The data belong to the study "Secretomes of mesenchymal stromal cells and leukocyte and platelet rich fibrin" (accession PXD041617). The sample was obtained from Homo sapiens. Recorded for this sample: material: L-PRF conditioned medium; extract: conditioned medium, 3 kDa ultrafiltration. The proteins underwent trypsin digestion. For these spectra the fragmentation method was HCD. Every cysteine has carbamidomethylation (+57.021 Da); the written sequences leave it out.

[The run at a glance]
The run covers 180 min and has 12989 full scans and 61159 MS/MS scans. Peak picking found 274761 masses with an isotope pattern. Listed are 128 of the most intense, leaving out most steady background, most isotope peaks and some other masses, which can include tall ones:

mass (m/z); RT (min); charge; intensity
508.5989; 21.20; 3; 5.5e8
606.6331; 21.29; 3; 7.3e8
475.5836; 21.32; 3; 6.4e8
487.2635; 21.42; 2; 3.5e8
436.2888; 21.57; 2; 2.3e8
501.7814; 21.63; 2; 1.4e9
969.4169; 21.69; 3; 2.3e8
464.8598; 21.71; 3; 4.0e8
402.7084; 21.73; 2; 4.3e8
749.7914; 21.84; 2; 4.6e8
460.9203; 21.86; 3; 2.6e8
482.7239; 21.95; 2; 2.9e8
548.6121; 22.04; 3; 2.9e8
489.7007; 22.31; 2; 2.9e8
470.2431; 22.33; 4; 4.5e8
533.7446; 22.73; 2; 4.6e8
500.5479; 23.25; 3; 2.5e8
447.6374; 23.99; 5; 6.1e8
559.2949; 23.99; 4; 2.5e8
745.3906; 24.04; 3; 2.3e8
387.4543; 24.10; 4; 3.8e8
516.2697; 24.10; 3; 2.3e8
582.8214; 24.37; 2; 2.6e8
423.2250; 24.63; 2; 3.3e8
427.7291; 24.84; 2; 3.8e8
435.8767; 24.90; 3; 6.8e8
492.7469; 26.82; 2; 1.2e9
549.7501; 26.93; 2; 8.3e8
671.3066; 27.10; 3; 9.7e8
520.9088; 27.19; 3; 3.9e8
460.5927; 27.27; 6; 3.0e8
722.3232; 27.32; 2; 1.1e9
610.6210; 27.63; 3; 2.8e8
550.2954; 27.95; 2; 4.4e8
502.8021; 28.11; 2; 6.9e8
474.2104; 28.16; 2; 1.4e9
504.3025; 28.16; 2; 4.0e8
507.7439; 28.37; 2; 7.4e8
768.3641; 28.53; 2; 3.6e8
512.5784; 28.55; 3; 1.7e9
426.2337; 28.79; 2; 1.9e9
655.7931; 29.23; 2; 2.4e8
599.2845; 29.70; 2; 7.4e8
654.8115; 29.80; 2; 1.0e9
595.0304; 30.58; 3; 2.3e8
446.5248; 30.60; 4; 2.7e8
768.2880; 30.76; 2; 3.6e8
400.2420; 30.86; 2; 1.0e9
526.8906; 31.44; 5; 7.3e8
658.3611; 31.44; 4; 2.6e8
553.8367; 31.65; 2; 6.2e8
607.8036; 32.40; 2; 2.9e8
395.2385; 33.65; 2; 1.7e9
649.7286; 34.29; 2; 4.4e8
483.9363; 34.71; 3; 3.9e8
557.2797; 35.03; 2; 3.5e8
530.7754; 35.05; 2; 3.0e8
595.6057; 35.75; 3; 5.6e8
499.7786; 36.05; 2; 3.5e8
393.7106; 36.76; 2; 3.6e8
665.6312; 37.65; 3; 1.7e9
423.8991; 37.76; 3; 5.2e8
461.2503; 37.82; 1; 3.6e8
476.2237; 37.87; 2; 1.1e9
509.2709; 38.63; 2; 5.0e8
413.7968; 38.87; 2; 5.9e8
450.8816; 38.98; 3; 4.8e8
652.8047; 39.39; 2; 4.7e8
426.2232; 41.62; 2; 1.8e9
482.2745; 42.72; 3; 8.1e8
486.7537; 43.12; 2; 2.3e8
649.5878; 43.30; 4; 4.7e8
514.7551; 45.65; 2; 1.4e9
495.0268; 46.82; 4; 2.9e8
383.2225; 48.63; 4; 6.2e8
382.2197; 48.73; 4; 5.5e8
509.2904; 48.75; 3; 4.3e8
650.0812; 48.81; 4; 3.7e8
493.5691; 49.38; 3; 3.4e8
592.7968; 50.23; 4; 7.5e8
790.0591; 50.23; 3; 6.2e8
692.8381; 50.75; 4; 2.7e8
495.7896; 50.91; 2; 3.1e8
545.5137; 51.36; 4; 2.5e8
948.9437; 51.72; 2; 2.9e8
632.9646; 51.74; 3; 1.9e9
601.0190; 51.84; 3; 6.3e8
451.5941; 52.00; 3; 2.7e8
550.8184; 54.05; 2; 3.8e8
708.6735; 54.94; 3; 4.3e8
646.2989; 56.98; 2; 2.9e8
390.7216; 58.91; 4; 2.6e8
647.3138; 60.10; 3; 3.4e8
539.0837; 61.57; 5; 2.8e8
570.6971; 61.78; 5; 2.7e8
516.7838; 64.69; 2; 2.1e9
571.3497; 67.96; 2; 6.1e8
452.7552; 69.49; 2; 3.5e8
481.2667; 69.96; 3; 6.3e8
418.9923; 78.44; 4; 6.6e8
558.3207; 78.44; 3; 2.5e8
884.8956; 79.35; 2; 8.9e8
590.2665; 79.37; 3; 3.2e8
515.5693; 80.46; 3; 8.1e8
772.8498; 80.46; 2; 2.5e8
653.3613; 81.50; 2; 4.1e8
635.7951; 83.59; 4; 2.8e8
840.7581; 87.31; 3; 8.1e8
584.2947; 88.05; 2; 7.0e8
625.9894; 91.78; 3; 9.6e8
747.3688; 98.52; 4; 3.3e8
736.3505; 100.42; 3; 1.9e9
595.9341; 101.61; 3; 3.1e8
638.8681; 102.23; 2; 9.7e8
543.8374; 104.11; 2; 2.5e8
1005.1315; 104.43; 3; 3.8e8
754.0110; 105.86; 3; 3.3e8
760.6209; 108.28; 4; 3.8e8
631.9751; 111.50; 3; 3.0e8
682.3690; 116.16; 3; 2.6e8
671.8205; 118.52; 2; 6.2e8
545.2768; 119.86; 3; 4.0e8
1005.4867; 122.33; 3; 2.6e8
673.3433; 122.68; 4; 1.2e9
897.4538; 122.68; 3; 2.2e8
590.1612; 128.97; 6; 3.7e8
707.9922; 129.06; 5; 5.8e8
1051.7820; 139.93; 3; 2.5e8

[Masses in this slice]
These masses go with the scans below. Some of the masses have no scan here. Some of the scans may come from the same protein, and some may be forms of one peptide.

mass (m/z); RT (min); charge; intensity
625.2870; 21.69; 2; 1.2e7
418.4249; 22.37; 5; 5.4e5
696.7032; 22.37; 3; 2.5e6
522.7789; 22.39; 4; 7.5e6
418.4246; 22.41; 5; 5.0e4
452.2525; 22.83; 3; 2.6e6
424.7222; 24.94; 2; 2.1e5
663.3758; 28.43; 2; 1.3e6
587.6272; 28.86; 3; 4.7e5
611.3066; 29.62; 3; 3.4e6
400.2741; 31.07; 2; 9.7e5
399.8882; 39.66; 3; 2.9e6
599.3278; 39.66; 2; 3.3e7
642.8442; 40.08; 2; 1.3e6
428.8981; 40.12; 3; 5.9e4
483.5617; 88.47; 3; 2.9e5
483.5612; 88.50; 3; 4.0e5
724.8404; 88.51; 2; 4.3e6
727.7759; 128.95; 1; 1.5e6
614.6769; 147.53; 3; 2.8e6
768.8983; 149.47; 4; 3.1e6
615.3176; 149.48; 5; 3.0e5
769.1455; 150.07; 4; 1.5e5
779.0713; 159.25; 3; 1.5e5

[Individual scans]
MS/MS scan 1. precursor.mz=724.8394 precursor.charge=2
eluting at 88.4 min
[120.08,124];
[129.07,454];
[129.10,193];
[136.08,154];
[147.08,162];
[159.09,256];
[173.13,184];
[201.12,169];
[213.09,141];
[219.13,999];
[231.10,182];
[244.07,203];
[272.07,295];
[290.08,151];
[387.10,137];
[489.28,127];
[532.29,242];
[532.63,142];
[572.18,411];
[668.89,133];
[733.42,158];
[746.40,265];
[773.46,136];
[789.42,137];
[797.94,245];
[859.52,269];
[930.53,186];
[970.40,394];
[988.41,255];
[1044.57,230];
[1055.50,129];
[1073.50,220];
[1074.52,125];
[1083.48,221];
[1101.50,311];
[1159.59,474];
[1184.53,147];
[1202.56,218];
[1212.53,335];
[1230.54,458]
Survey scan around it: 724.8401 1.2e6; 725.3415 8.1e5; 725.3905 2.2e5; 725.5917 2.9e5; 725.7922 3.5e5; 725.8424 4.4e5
Explained peaks: 201.12 is y(2)-H2O | 213.09 is internal ET-H2O | 219.13 is y(2) | 231.10 is internal ET | 272.07 is b(2)-H2O | 290.08 is b(2) | 387.10 is b(3)-H2O | 572.18 is b(5)-H2O | 746.40 is y(6) | 930.53 is y(8) | 970.40 is b(8)-H2O | 988.41 is b(8) | 1044.57 is y(9) | 1073.50 is a(9) | 1083.48 is b(9)-H2O | 1101.50 is b(9) | 1159.59 is y(10) | 1212.53 is b(10)-H2O | 1230.54 is b(10)
Leading candidate: ECDNALRELETV
Match confidence: 99%
From: Talin-1 (TLN1, Q9Y490) (or a close relative)

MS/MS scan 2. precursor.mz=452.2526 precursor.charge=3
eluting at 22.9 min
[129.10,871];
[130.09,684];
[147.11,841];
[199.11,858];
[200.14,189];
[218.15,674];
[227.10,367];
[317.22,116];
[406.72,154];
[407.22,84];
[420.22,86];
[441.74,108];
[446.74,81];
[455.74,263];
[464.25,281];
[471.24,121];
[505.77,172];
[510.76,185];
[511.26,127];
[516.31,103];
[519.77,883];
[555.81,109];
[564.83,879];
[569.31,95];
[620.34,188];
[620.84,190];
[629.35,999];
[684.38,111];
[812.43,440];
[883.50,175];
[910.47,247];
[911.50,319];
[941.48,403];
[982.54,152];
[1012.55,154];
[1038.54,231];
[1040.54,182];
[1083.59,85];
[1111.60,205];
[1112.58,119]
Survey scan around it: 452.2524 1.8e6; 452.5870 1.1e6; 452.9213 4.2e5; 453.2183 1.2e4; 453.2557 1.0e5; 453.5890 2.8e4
Explained peaks: 129.10 is y(1)-H2O | 130.09 is y(1)-NH3 | 147.11 is y(1) | 199.11 is a(2) | 200.14 is y(2)-H2O | 218.15 is y(2) | 227.10 is b(2) | 317.22 is y(3) | 420.22 is b(7)^2 | 446.74 is b(8)-H2O^2 | 455.74 is b(8)^2 | 510.76 is b(9)-H2O^2 | 511.26 is b(9)-NH3^2 | 516.31 is y(5) | 519.77 is b(9)^2 | 564.83 is y(10)^2 | 569.31 is b(10)^2 | 620.34 is y(11)-H2O^2 | 620.84 is y(11)-NH3^2 | 629.35 is y(11)^2 | 910.47 is b(8)
Leading candidate: PESQQRLAQVAK
Match confidence: 99%
From: Talin-1 (TLN1, Q9Y490)

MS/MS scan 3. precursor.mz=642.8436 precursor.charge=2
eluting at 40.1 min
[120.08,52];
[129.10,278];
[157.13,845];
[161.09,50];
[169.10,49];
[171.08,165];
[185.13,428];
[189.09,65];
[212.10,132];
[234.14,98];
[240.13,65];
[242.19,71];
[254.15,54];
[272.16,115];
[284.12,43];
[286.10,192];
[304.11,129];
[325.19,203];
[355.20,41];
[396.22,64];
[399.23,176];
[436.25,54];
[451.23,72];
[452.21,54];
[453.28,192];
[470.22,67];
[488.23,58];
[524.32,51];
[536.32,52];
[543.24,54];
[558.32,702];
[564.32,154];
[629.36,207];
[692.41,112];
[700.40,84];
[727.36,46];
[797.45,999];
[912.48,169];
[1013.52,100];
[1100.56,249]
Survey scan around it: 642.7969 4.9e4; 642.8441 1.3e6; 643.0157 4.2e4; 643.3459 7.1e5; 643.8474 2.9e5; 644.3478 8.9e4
Explained peaks: 157.13 is a(2) | 161.09 is internal ST-CO | 169.10 is internal PA | 171.08 is internal ST-H2O | 185.13 is b(2) | 189.09 is internal ST | 212.10 is internal PN | 234.14 is y(2) | 240.13 is internal PAA | 242.19 is internal LK | 254.15 is b(3)-H2O | 272.16 is b(3) | 284.12 is internal DPA | 286.10 is internal STD-H2O | 304.11 is internal STD | 325.19 is internal PNL | 355.20 is b(4)-H2O | 396.22 is internal APNL | 399.23 is y(8)^2 | 451.23 is internal PAAPN | 453.28 is internal PNLK | 470.22 is b(5)-H2O | 488.23 is b(5) | 558.32 is y(5) | 564.32 is internal PAAPNL | 629.36 is y(6) | 700.40 is y(7) | 727.36 is b(8) | 797.45 is y(8) | 912.48 is y(9) | 1013.52 is y(10) | 1100.56 is y(11)
Leading candidate: ALSTDPAAPNLKS
Match confidence: 99%
From: Talin-1 (TLN1, Q9Y490)

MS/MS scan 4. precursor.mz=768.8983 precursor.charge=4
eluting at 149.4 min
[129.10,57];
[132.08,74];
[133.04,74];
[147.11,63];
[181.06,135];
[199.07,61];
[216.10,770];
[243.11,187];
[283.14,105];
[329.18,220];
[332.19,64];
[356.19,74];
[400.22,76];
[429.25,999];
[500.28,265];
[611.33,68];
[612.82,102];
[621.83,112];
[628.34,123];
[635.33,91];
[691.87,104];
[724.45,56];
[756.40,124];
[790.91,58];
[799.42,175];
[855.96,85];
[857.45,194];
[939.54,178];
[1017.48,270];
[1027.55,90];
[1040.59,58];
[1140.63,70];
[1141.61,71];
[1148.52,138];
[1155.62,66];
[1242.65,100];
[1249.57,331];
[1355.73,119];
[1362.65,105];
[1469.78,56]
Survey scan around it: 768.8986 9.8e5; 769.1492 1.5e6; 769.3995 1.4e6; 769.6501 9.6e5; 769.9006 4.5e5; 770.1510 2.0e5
Explained peaks: 129.10 is y(1)-H2O | 133.04 is imm(C(cam)) | 147.11 is y(1) | 199.07 is b(2)-NH3 | 216.10 is b(2) | 243.11 is internal NQ | 283.14 is internal PGQ | 329.18 is b(3) | 332.19 is y(3) | 356.19 is internal INQ | 400.22 is b(4) | 429.25 is y(4) | 500.28 is y(5) | 612.82 is b(13)-H2O^2 | 621.83 is b(13)^2 | 628.34 is y(6) | 756.40 is y(7) | 790.91 is b(16)-NH3^2 | 799.42 is b(16)^2 | 855.96 is b(17)^2 | 857.45 is y(8) | 939.54 is b(10) | 1017.48 is y(9) | 1040.59 is b(11) | 1148.52 is y(10) | 1155.62 is b(12) | 1242.65 is b(13) | 1249.57 is y(11) | 1355.73 is b(14) | 1362.65 is y(12) | 1469.78 is b(15)
Leading candidate: SQLAAAARAVTDSINQLITMCTQQAPGQK
Match confidence: 99%
From: Talin-1 (TLN1, Q9Y490)

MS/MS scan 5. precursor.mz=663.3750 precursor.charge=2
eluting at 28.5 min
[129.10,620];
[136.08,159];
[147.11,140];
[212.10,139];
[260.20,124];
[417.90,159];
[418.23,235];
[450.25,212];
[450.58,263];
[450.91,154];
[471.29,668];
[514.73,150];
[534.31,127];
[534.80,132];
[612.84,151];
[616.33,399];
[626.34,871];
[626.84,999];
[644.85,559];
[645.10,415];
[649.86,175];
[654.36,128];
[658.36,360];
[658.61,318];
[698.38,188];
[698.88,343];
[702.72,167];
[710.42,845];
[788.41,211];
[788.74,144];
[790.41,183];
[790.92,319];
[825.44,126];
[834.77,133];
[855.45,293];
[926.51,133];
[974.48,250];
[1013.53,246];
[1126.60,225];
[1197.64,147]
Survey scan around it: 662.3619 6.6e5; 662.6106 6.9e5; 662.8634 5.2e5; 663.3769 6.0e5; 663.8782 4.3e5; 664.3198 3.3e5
Explained peaks: 129.10 is y(1)-H2O | 147.11 is y(1) | 260.20 is y(2) | 471.29 is y(4) | 616.33 is b(6) | 654.36 is precursor-H2O^2 | 710.42 is y(7) | 825.44 is y(8) | 855.45 is b(9) | 926.51 is y(9) | 1013.53 is y(10) | 1126.60 is y(11) | 1197.64 is y(12)
Leading candidate: KALSTDPAAPNLK
Match confidence: 99%
From: Talin-1 (TLN1, Q9Y490)

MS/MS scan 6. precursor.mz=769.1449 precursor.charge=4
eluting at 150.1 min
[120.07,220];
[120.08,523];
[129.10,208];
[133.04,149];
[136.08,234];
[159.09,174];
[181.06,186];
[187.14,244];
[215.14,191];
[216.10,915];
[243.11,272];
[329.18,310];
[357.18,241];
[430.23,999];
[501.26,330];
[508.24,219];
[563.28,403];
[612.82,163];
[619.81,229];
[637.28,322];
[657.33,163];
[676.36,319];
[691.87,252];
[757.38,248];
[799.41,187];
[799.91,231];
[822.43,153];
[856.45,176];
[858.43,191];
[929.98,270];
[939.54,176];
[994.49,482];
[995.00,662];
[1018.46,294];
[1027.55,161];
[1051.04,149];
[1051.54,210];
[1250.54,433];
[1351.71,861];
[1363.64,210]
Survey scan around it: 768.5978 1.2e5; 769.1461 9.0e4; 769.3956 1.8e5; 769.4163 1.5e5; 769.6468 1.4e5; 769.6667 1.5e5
Compared with scan 4, this peptide measures about 0.99 Da heavier. Recurring here: that scan's b(2), b(3), b(10) and b(16)^2. Moved by the same mass: that scan's y(4) to 430.23, y(5) to 501.26, y(7) to 757.38, y(8) to 858.43, y(9) to 1018.46.
Explained peaks: 129.10 is y(1)-H2O | 133.04 is imm(C(cam)) | 216.10 is b(2) | 329.18 is b(3) | 430.23 is y(4) | 501.26 is y(5) | 612.82 is b(13)-H2O^2 | 757.38 is y(7) | 799.41 is b(16)^2 | 799.91 is b(16)^2 iso1 | 858.43 is y(8) | 939.54 is b(10) | 1018.46 is y(9) | 1250.54 is y(11) | 1363.64 is y(12)
Leading candidate: SQLAAAARAVTDSINQLITMCTQQAPGQ[Deamidated]K
Match confidence: 85%
From: Talin-1 (TLN1, Q9Y490)

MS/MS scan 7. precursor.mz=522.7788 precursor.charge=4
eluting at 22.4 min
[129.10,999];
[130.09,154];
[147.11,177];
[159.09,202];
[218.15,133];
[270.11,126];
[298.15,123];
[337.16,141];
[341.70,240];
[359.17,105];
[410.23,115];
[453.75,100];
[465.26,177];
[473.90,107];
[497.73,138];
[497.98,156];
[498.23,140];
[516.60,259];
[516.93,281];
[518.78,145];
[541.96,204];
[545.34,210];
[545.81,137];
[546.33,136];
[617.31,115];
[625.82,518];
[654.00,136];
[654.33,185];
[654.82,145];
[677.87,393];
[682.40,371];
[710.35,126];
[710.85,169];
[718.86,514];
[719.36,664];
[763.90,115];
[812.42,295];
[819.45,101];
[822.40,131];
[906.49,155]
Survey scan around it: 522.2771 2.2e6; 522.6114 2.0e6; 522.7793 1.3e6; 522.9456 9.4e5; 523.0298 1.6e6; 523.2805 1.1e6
Relative to scan 2, the neutral mass is about 733.35 Da heavier. The peaks in common include that scan's y(1) and y(2). Moved by the same mass, divided by the ion's charge: that scan's b(8)^2 to 822.40 (b(16)^2 here).
Explained peaks: 129.10 is y(1)-H2O | 130.09 is y(1)-NH3 | 147.11 is y(1) | 218.15 is y(2) | 270.11 is internal PGD | 337.16 is internal AAGH | 359.17 is b(8)-NH3^2 | 465.26 is b(5) | 541.96 is y(15)^3 | 654.00 is y(19)^3 | 677.87 is y(12)^2 | 763.90 is y(14)^2 | 812.42 is y(15)^2 | 822.40 is b(16)^2
Leading candidate: KAAGHPGDPESQQRLAQVAK
Match confidence: 90%
From: Talin-1 (TLN1, Q9Y490)

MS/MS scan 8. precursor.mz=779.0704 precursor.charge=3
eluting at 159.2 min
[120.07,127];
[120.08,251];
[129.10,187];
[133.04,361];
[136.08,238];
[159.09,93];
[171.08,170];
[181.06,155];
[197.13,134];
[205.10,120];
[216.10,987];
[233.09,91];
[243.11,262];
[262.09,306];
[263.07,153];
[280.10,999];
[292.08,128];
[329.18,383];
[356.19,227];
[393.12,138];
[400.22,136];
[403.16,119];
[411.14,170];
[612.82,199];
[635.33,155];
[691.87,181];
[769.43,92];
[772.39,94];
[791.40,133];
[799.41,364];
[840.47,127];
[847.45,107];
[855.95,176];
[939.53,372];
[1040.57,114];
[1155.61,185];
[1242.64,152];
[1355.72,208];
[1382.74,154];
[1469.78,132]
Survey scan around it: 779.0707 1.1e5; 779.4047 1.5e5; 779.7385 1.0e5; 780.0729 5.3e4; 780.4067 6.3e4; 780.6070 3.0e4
Compared with scan 4, this peptide measures about 737.37 Da lighter. Shared peaks include scan 4's b(4), b(10), b(12), b(13), b(14), b(15), b(16)^2 and b(17)^2. Moved by the same mass: that scan's y(10) to 411.14 (y(3) here).
Explained peaks: 120.07 is y(1) | 133.04 is imm(C(cam)) | 205.10 is internal TM-CO | 216.10 is b(2) | 233.09 is internal TM | 243.11 is internal NQ | 262.09 is y(2)-H2O | 280.10 is y(2) | 292.08 is internal MC | 329.18 is b(3) | 356.19 is internal INQ | 393.12 is y(3)-H2O | 400.22 is b(4) | 411.14 is y(3) | 612.82 is b(13)-H2O^2 | 769.43 is b(8) | 799.41 is b(16)^2 | 840.47 is b(9) | 847.45 is b(17)-NH3^2 | 855.95 is b(17)^2 | 939.53 is b(10) | 1155.61 is b(12) | 1242.64 is b(13) | 1355.72 is b(14) | 1469.78 is b(15)
Leading candidate: SQLAAAARAVTDSINQLITMCT
Match confidence: 90%
From: Talin-1 (TLN1, Q9Y490)

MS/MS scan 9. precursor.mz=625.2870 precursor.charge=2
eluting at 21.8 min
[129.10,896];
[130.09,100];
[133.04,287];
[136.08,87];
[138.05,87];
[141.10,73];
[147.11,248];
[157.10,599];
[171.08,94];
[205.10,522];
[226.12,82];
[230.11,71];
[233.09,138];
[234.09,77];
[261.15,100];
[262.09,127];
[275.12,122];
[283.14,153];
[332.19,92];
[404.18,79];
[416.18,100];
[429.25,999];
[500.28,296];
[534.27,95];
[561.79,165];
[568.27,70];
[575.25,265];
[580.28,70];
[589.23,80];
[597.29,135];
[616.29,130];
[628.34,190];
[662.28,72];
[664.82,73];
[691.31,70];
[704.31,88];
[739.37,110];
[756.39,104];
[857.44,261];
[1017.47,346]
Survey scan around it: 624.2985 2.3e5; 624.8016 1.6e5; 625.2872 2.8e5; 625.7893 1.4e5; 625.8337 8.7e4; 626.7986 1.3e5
Compared with scan 4, the neutral mass is about 1823.00 Da lighter. The peaks in common include scan 4's y(1), y(3), y(4), y(5), y(6), y(7), y(8) and y(9).
Explained peaks: 129.10 is y(1)-H2O | 130.09 is y(1)-NH3 | 133.04 is imm(C(cam)) | 147.11 is y(1) | 205.10 is a(2) | 226.12 is internal APG | 230.11 is internal TQ | 233.09 is b(2) | 262.09 is internal CT | 283.14 is internal PGQ | 332.19 is y(3) | 429.25 is y(4) | 500.28 is y(5) | 616.29 is precursor-H2O^2 | 628.34 is y(6) | 739.37 is y(7)-NH3 | 756.39 is y(7) | 857.44 is y(8) | 1017.47 is y(9)
Leading candidate: TMCTQQAPGQK
Match confidence: 99%
From: Talin-1 (TLN1, Q9Y490)

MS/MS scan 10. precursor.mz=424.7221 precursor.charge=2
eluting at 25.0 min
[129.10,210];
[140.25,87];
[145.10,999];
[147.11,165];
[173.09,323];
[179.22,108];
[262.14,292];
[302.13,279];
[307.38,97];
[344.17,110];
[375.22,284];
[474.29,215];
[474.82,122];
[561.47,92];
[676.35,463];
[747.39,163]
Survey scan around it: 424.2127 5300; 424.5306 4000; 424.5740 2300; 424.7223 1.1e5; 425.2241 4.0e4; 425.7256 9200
Explained peaks: 129.10 is y(1)-H2O | 145.10 is a(2) | 147.11 is y(1) | 173.09 is b(2) | 262.14 is y(2) | 302.13 is internal SDV | 375.22 is y(3) | 474.29 is y(4) | 676.35 is y(6) | 747.39 is y(7)
Leading candidate: TASDVLDK
Match confidence: 99%
From: Talin-1 (TLN1, Q9Y490)

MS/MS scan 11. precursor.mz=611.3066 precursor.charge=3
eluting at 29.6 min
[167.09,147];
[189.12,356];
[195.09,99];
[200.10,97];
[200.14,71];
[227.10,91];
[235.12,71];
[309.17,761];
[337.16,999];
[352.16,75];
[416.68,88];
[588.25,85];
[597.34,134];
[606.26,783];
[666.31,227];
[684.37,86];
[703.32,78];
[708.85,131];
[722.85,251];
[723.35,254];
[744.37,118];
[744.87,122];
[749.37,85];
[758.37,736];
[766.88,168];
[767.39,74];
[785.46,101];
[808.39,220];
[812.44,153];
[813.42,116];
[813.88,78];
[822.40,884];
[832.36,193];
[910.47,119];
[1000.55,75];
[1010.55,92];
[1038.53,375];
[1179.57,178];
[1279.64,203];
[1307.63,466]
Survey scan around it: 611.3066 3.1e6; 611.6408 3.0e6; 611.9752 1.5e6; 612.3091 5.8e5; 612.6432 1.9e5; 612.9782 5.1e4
Explained peaks: 167.09 is internal GH-CO | 189.12 is y(2) | 195.09 is internal GH | 200.10 is b(3) | 227.10 is internal PE | 235.12 is internal HP | 309.17 is a(4) | 337.16 is b(4) | 352.16 is b(8)^2 | 416.68 is b(9)^2 | 588.25 is b(12)^2 | 606.26 is b(7) | 666.31 is b(13)^2 | 703.32 is b(8) | 722.85 is b(14)^2 | 723.35 is b(14)^2 iso1 | 758.37 is b(15)^2 | 785.46 is y(7) | 808.39 is y(15)-NH3^2 | 813.88 is b(16)-NH3^2 | 822.40 is b(16)^2 | 832.36 is b(9) | 1000.55 is y(9)
Leading candidate: AAGHPGDPESQQRLAQVA
Match confidence: 99%
From: Talin-1 (TLN1, Q9Y490)

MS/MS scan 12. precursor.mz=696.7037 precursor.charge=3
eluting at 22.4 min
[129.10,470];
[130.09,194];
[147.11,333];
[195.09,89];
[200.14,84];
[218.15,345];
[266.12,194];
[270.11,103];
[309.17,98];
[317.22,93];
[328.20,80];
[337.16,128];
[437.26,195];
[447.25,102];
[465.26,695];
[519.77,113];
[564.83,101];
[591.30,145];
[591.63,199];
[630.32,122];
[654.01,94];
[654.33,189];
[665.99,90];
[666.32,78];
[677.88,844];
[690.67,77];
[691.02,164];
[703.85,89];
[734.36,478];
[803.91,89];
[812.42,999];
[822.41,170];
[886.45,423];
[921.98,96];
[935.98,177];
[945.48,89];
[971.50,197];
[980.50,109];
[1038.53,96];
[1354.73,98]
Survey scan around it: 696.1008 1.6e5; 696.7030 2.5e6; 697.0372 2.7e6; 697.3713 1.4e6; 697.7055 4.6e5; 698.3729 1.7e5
Same neutral mass as scan 7, in a different charge state and at about the same time. The peaks in common include scan 7's b(5), b(16)^2, y(1), y(2), y(12)^2, y(15)^2 and y(19)^3.
Explained peaks: 129.10 is y(1)-H2O | 130.09 is y(1)-NH3 | 147.11 is y(1) | 195.09 is internal GH | 200.14 is b(2) | 218.15 is y(2) | 266.12 is internal AGH | 270.11 is internal PGD | 317.22 is y(3) | 328.20 is b(4) | 337.16 is internal AAGH | 437.26 is a(5) | 447.25 is b(5)-H2O | 465.26 is b(5) | 564.83 is y(10)^2 | 630.32 is y(18)^3 | 654.01 is y(19)^3 | 677.88 is y(12)^2 | 734.36 is b(8) | 803.91 is y(15)-NH3^2 | 812.42 is y(15)^2 | 822.41 is b(16)^2 | 886.45 is b(17)^2 | 935.98 is b(18)^2 | 971.50 is b(19)^2 | 980.50 is y(19)^2 | 1354.73 is y(12)
Leading candidate: KAAGHPGDPESQQRLAQVAK
Match confidence: 99%
From: Talin-1 (TLN1, Q9Y490)

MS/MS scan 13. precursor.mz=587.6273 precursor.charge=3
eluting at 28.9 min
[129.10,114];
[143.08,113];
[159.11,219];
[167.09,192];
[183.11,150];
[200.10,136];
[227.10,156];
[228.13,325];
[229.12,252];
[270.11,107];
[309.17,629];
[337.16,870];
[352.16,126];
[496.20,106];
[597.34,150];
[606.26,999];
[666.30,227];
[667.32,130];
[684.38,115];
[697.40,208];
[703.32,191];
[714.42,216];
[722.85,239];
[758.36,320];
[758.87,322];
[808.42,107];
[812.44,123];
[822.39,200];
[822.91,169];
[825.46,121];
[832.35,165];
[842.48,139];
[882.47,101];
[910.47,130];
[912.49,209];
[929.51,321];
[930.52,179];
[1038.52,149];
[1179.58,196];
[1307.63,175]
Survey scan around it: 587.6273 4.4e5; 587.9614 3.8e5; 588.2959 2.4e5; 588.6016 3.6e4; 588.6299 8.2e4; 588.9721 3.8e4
Relative to scan 11, the neutral mass is about 71.04 Da lighter. The peaks in common include scan 11's b(7), b(8), b(8)^2, b(9), b(13)^2, b(14)^2, b(15)^2 and b(16)^2. Shifted by that mass: scan 11's y(7) to 714.42 (y(6) here), y(9) to 929.51 (y(8) here).
Explained peaks: 143.08 is b(2) | 200.10 is b(3) | 227.10 is internal PE | 228.13 is y(2)-H2O | 229.12 is y(2)-NH3 | 270.11 is internal PGD | 309.17 is a(4) | 337.16 is b(4) | 352.16 is b(8)^2 | 496.20 is internal PGDPE | 606.26 is b(7) | 666.30 is b(13)^2 | 697.40 is y(6)-NH3 | 703.32 is b(8) | 714.42 is y(6) | 722.85 is b(14)^2 | 758.36 is b(15)^2 | 822.39 is b(16)^2 | 825.46 is y(7)-NH3 | 832.35 is b(9) | 842.48 is y(7) | 912.49 is y(8)-NH3 | 929.51 is y(8)
Leading candidate: AAGHPGDPESQQRLAQV
Match confidence: 99%
From: Talin-1 (TLN1, Q9Y490)

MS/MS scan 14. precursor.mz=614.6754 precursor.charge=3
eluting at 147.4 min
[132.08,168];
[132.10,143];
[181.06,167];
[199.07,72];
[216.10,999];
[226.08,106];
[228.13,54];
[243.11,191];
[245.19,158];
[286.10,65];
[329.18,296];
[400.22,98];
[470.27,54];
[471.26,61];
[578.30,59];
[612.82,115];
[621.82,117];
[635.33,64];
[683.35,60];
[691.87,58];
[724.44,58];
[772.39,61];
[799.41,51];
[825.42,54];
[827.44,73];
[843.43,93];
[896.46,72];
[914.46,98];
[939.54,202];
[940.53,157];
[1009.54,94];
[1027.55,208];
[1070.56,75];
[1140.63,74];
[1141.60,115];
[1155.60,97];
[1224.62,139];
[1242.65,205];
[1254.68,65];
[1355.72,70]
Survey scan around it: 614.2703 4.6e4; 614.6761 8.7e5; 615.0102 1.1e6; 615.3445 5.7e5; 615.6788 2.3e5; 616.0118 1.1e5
Against scan 8, this peptide measures about 493.18 Da lighter. Recurring here: scan 8's b(2), b(3), b(4), b(10), b(12), b(13), b(14) and b(16)^2.
Explained peaks: 132.10 is y(1) | 199.07 is b(2)-NH3 | 216.10 is b(2) | 228.13 is internal IN | 243.11 is internal NQ | 245.19 is y(2) | 329.18 is b(3) | 400.22 is b(4) | 470.27 is b(10)^2 | 471.26 is b(5) | 578.30 is b(12)^2 | 612.82 is b(13)-H2O^2 | 621.82 is b(13)^2 | 799.41 is b(16)^2 | 939.54 is b(10) | 1155.60 is b(12) | 1224.62 is b(13)-H2O | 1242.65 is b(13) | 1355.72 is b(14)
Leading candidate: SQLAAAARAVTDSINQLI
Match confidence: 99%
From: Talin-1 (TLN1, Q9Y490)

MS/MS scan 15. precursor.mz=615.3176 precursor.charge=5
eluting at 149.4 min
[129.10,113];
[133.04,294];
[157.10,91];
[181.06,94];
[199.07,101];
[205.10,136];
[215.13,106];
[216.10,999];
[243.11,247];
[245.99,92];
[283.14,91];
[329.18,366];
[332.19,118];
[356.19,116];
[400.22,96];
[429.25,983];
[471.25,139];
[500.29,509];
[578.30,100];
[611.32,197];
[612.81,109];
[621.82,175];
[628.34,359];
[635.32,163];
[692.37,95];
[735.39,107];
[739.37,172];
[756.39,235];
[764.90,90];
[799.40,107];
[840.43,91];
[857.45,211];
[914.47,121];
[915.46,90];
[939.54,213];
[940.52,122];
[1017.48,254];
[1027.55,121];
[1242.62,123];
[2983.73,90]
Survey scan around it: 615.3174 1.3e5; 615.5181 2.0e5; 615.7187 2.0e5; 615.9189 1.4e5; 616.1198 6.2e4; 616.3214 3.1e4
The same neutral mass as scan 4, at another charge and at about the same time. Shared peaks include that scan's b(16)^2, y(3), y(4), y(5), y(6), y(7), y(8) and y(9).
Explained peaks: 129.10 is y(1)-H2O | 133.04 is imm(C(cam)) | 199.07 is b(2)-NH3 | 215.13 is y(4)^2 | 216.10 is b(2) | 243.11 is internal NQ | 283.14 is internal PGQ | 329.18 is b(3) | 332.19 is y(3) | 356.19 is internal INQ | 400.22 is b(4) | 429.25 is y(4) | 471.25 is b(5) | 500.29 is y(5) | 578.30 is b(12)^2 | 611.32 is y(6)-NH3 | 612.81 is b(13)-H2O^2 | 621.82 is b(13)^2 | 628.34 is y(6) | 735.39 is b(15)^2 | 739.37 is y(7)-NH3 | 756.39 is y(7) | 799.40 is b(16)^2 | 840.43 is y(8)-NH3 | 857.45 is y(8) | 915.46 is y(26)^3 | 939.54 is b(10) | 1017.48 is y(9)
Leading candidate: SQLAAAARAVTDSINQLITMCTQQAPGQK
Match confidence: 99%
From: Talin-1 (TLN1, Q9Y490)

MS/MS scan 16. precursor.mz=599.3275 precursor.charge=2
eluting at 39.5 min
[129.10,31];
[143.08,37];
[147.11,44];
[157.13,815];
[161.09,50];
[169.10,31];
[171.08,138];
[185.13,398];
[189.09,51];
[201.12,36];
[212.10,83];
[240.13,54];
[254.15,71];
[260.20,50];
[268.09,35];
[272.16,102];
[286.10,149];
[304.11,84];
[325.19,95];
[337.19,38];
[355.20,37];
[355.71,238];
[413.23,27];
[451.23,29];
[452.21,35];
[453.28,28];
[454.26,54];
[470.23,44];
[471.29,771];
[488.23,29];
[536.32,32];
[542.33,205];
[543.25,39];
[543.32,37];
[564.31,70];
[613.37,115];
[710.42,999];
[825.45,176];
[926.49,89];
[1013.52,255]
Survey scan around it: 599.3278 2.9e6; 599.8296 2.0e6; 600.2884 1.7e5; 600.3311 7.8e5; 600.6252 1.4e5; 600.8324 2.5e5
Against scan 3, the neutral mass is about 87.03 Da lighter. The peaks in common include that scan's b(2), b(3) and b(5). Moved by the same mass: scan 3's y(2) to 147.11 (y(1) here), y(5) to 471.29 (y(4) here), y(6) to 542.33 (y(5) here), y(7) to 613.37 (y(6) here), y(8) to 710.42 (y(7) here).
Explained peaks: 129.10 is y(1)-H2O | 143.08 is internal AA | 147.11 is y(1) | 157.13 is a(2) | 161.09 is internal ST-CO | 169.10 is internal PA | 171.08 is internal ST-H2O | 185.13 is b(2) | 189.09 is internal ST | 201.12 is internal LS | 212.10 is internal PN | 240.13 is internal PAA | 254.15 is b(3)-H2O | 260.20 is y(2) | 272.16 is b(3) | 286.10 is internal STD-H2O | 304.11 is internal STD | 325.19 is internal PNL | 337.19 is internal PAAP | 355.71 is y(7)^2 | 413.23 is y(8)^2 | 451.23 is internal PAAPN | 453.28 is y(4)-H2O | 454.26 is y(4)-NH3 | 470.23 is b(5)-H2O | 471.29 is y(4) | 488.23 is b(5) | 542.33 is y(5) | 564.31 is internal PAAPNL | 613.37 is y(6) | 710.42 is y(7) | 825.45 is y(8) | 926.49 is y(9) | 1013.52 is y(10)
Leading candidate: ALSTDPAAPNLK
Match confidence: 99%
From: Talin-1 (TLN1, Q9Y490)

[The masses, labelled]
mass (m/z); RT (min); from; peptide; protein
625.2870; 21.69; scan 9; TMCTQQAPGQK; TLN1
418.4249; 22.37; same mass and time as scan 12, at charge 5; KAAGHPGDPESQQRLAQVAK; TLN1
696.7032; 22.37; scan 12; KAAGHPGDPESQQRLAQVAK; TLN1
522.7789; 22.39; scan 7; KAAGHPGDPESQQRLAQVAK; TLN1
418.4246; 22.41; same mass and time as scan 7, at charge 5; KAAGHPGDPESQQRLAQVAK; TLN1
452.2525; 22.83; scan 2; PESQQRLAQVAK; TLN1
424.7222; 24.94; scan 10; TASDVLDK; TLN1
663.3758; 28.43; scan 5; KALSTDPAAPNLK; TLN1
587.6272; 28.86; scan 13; AAGHPGDPESQQRLAQV; TLN1
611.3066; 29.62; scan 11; AAGHPGDPESQQRLAQVA; TLN1
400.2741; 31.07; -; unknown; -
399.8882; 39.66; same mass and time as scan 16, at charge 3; ALSTDPAAPNLK; TLN1
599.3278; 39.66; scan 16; ALSTDPAAPNLK; TLN1
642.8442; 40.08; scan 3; ALSTDPAAPNLKS; TLN1
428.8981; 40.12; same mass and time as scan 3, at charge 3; ALSTDPAAPNLKS; TLN1
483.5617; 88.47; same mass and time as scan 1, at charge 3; ECDNALRELETV; TLN1 (or a close relative)
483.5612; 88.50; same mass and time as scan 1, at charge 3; ECDNALRELETV; TLN1 (or a close relative)
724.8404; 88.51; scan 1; ECDNALRELETV; TLN1 (or a close relative)
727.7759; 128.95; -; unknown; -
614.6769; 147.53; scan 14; SQLAAAARAVTDSINQLI; TLN1
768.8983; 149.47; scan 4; SQLAAAARAVTDSINQLITMCTQQAPGQK; TLN1
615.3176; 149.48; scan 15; SQLAAAARAVTDSINQLITMCTQQAPGQK; TLN1
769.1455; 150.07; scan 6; SQLAAAARAVTDSINQLITMCTQQAPGQ[Deamidated]K; TLN1
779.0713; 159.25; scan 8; SQLAAAARAVTDSINQLITMCT; TLN1

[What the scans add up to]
- Scans 1, 2, 3, 4, 5, 6, 7, 8, 9, 10, 11, 12, 13, 14, 15 and 16: 13 peptides of Talin-1 (TLN1, Q9Y490). These scans cover residues 1154-1161, 1171-1190 and 1320-1373 of its 2541 residues. 1 of the peptides could also come from a close relative.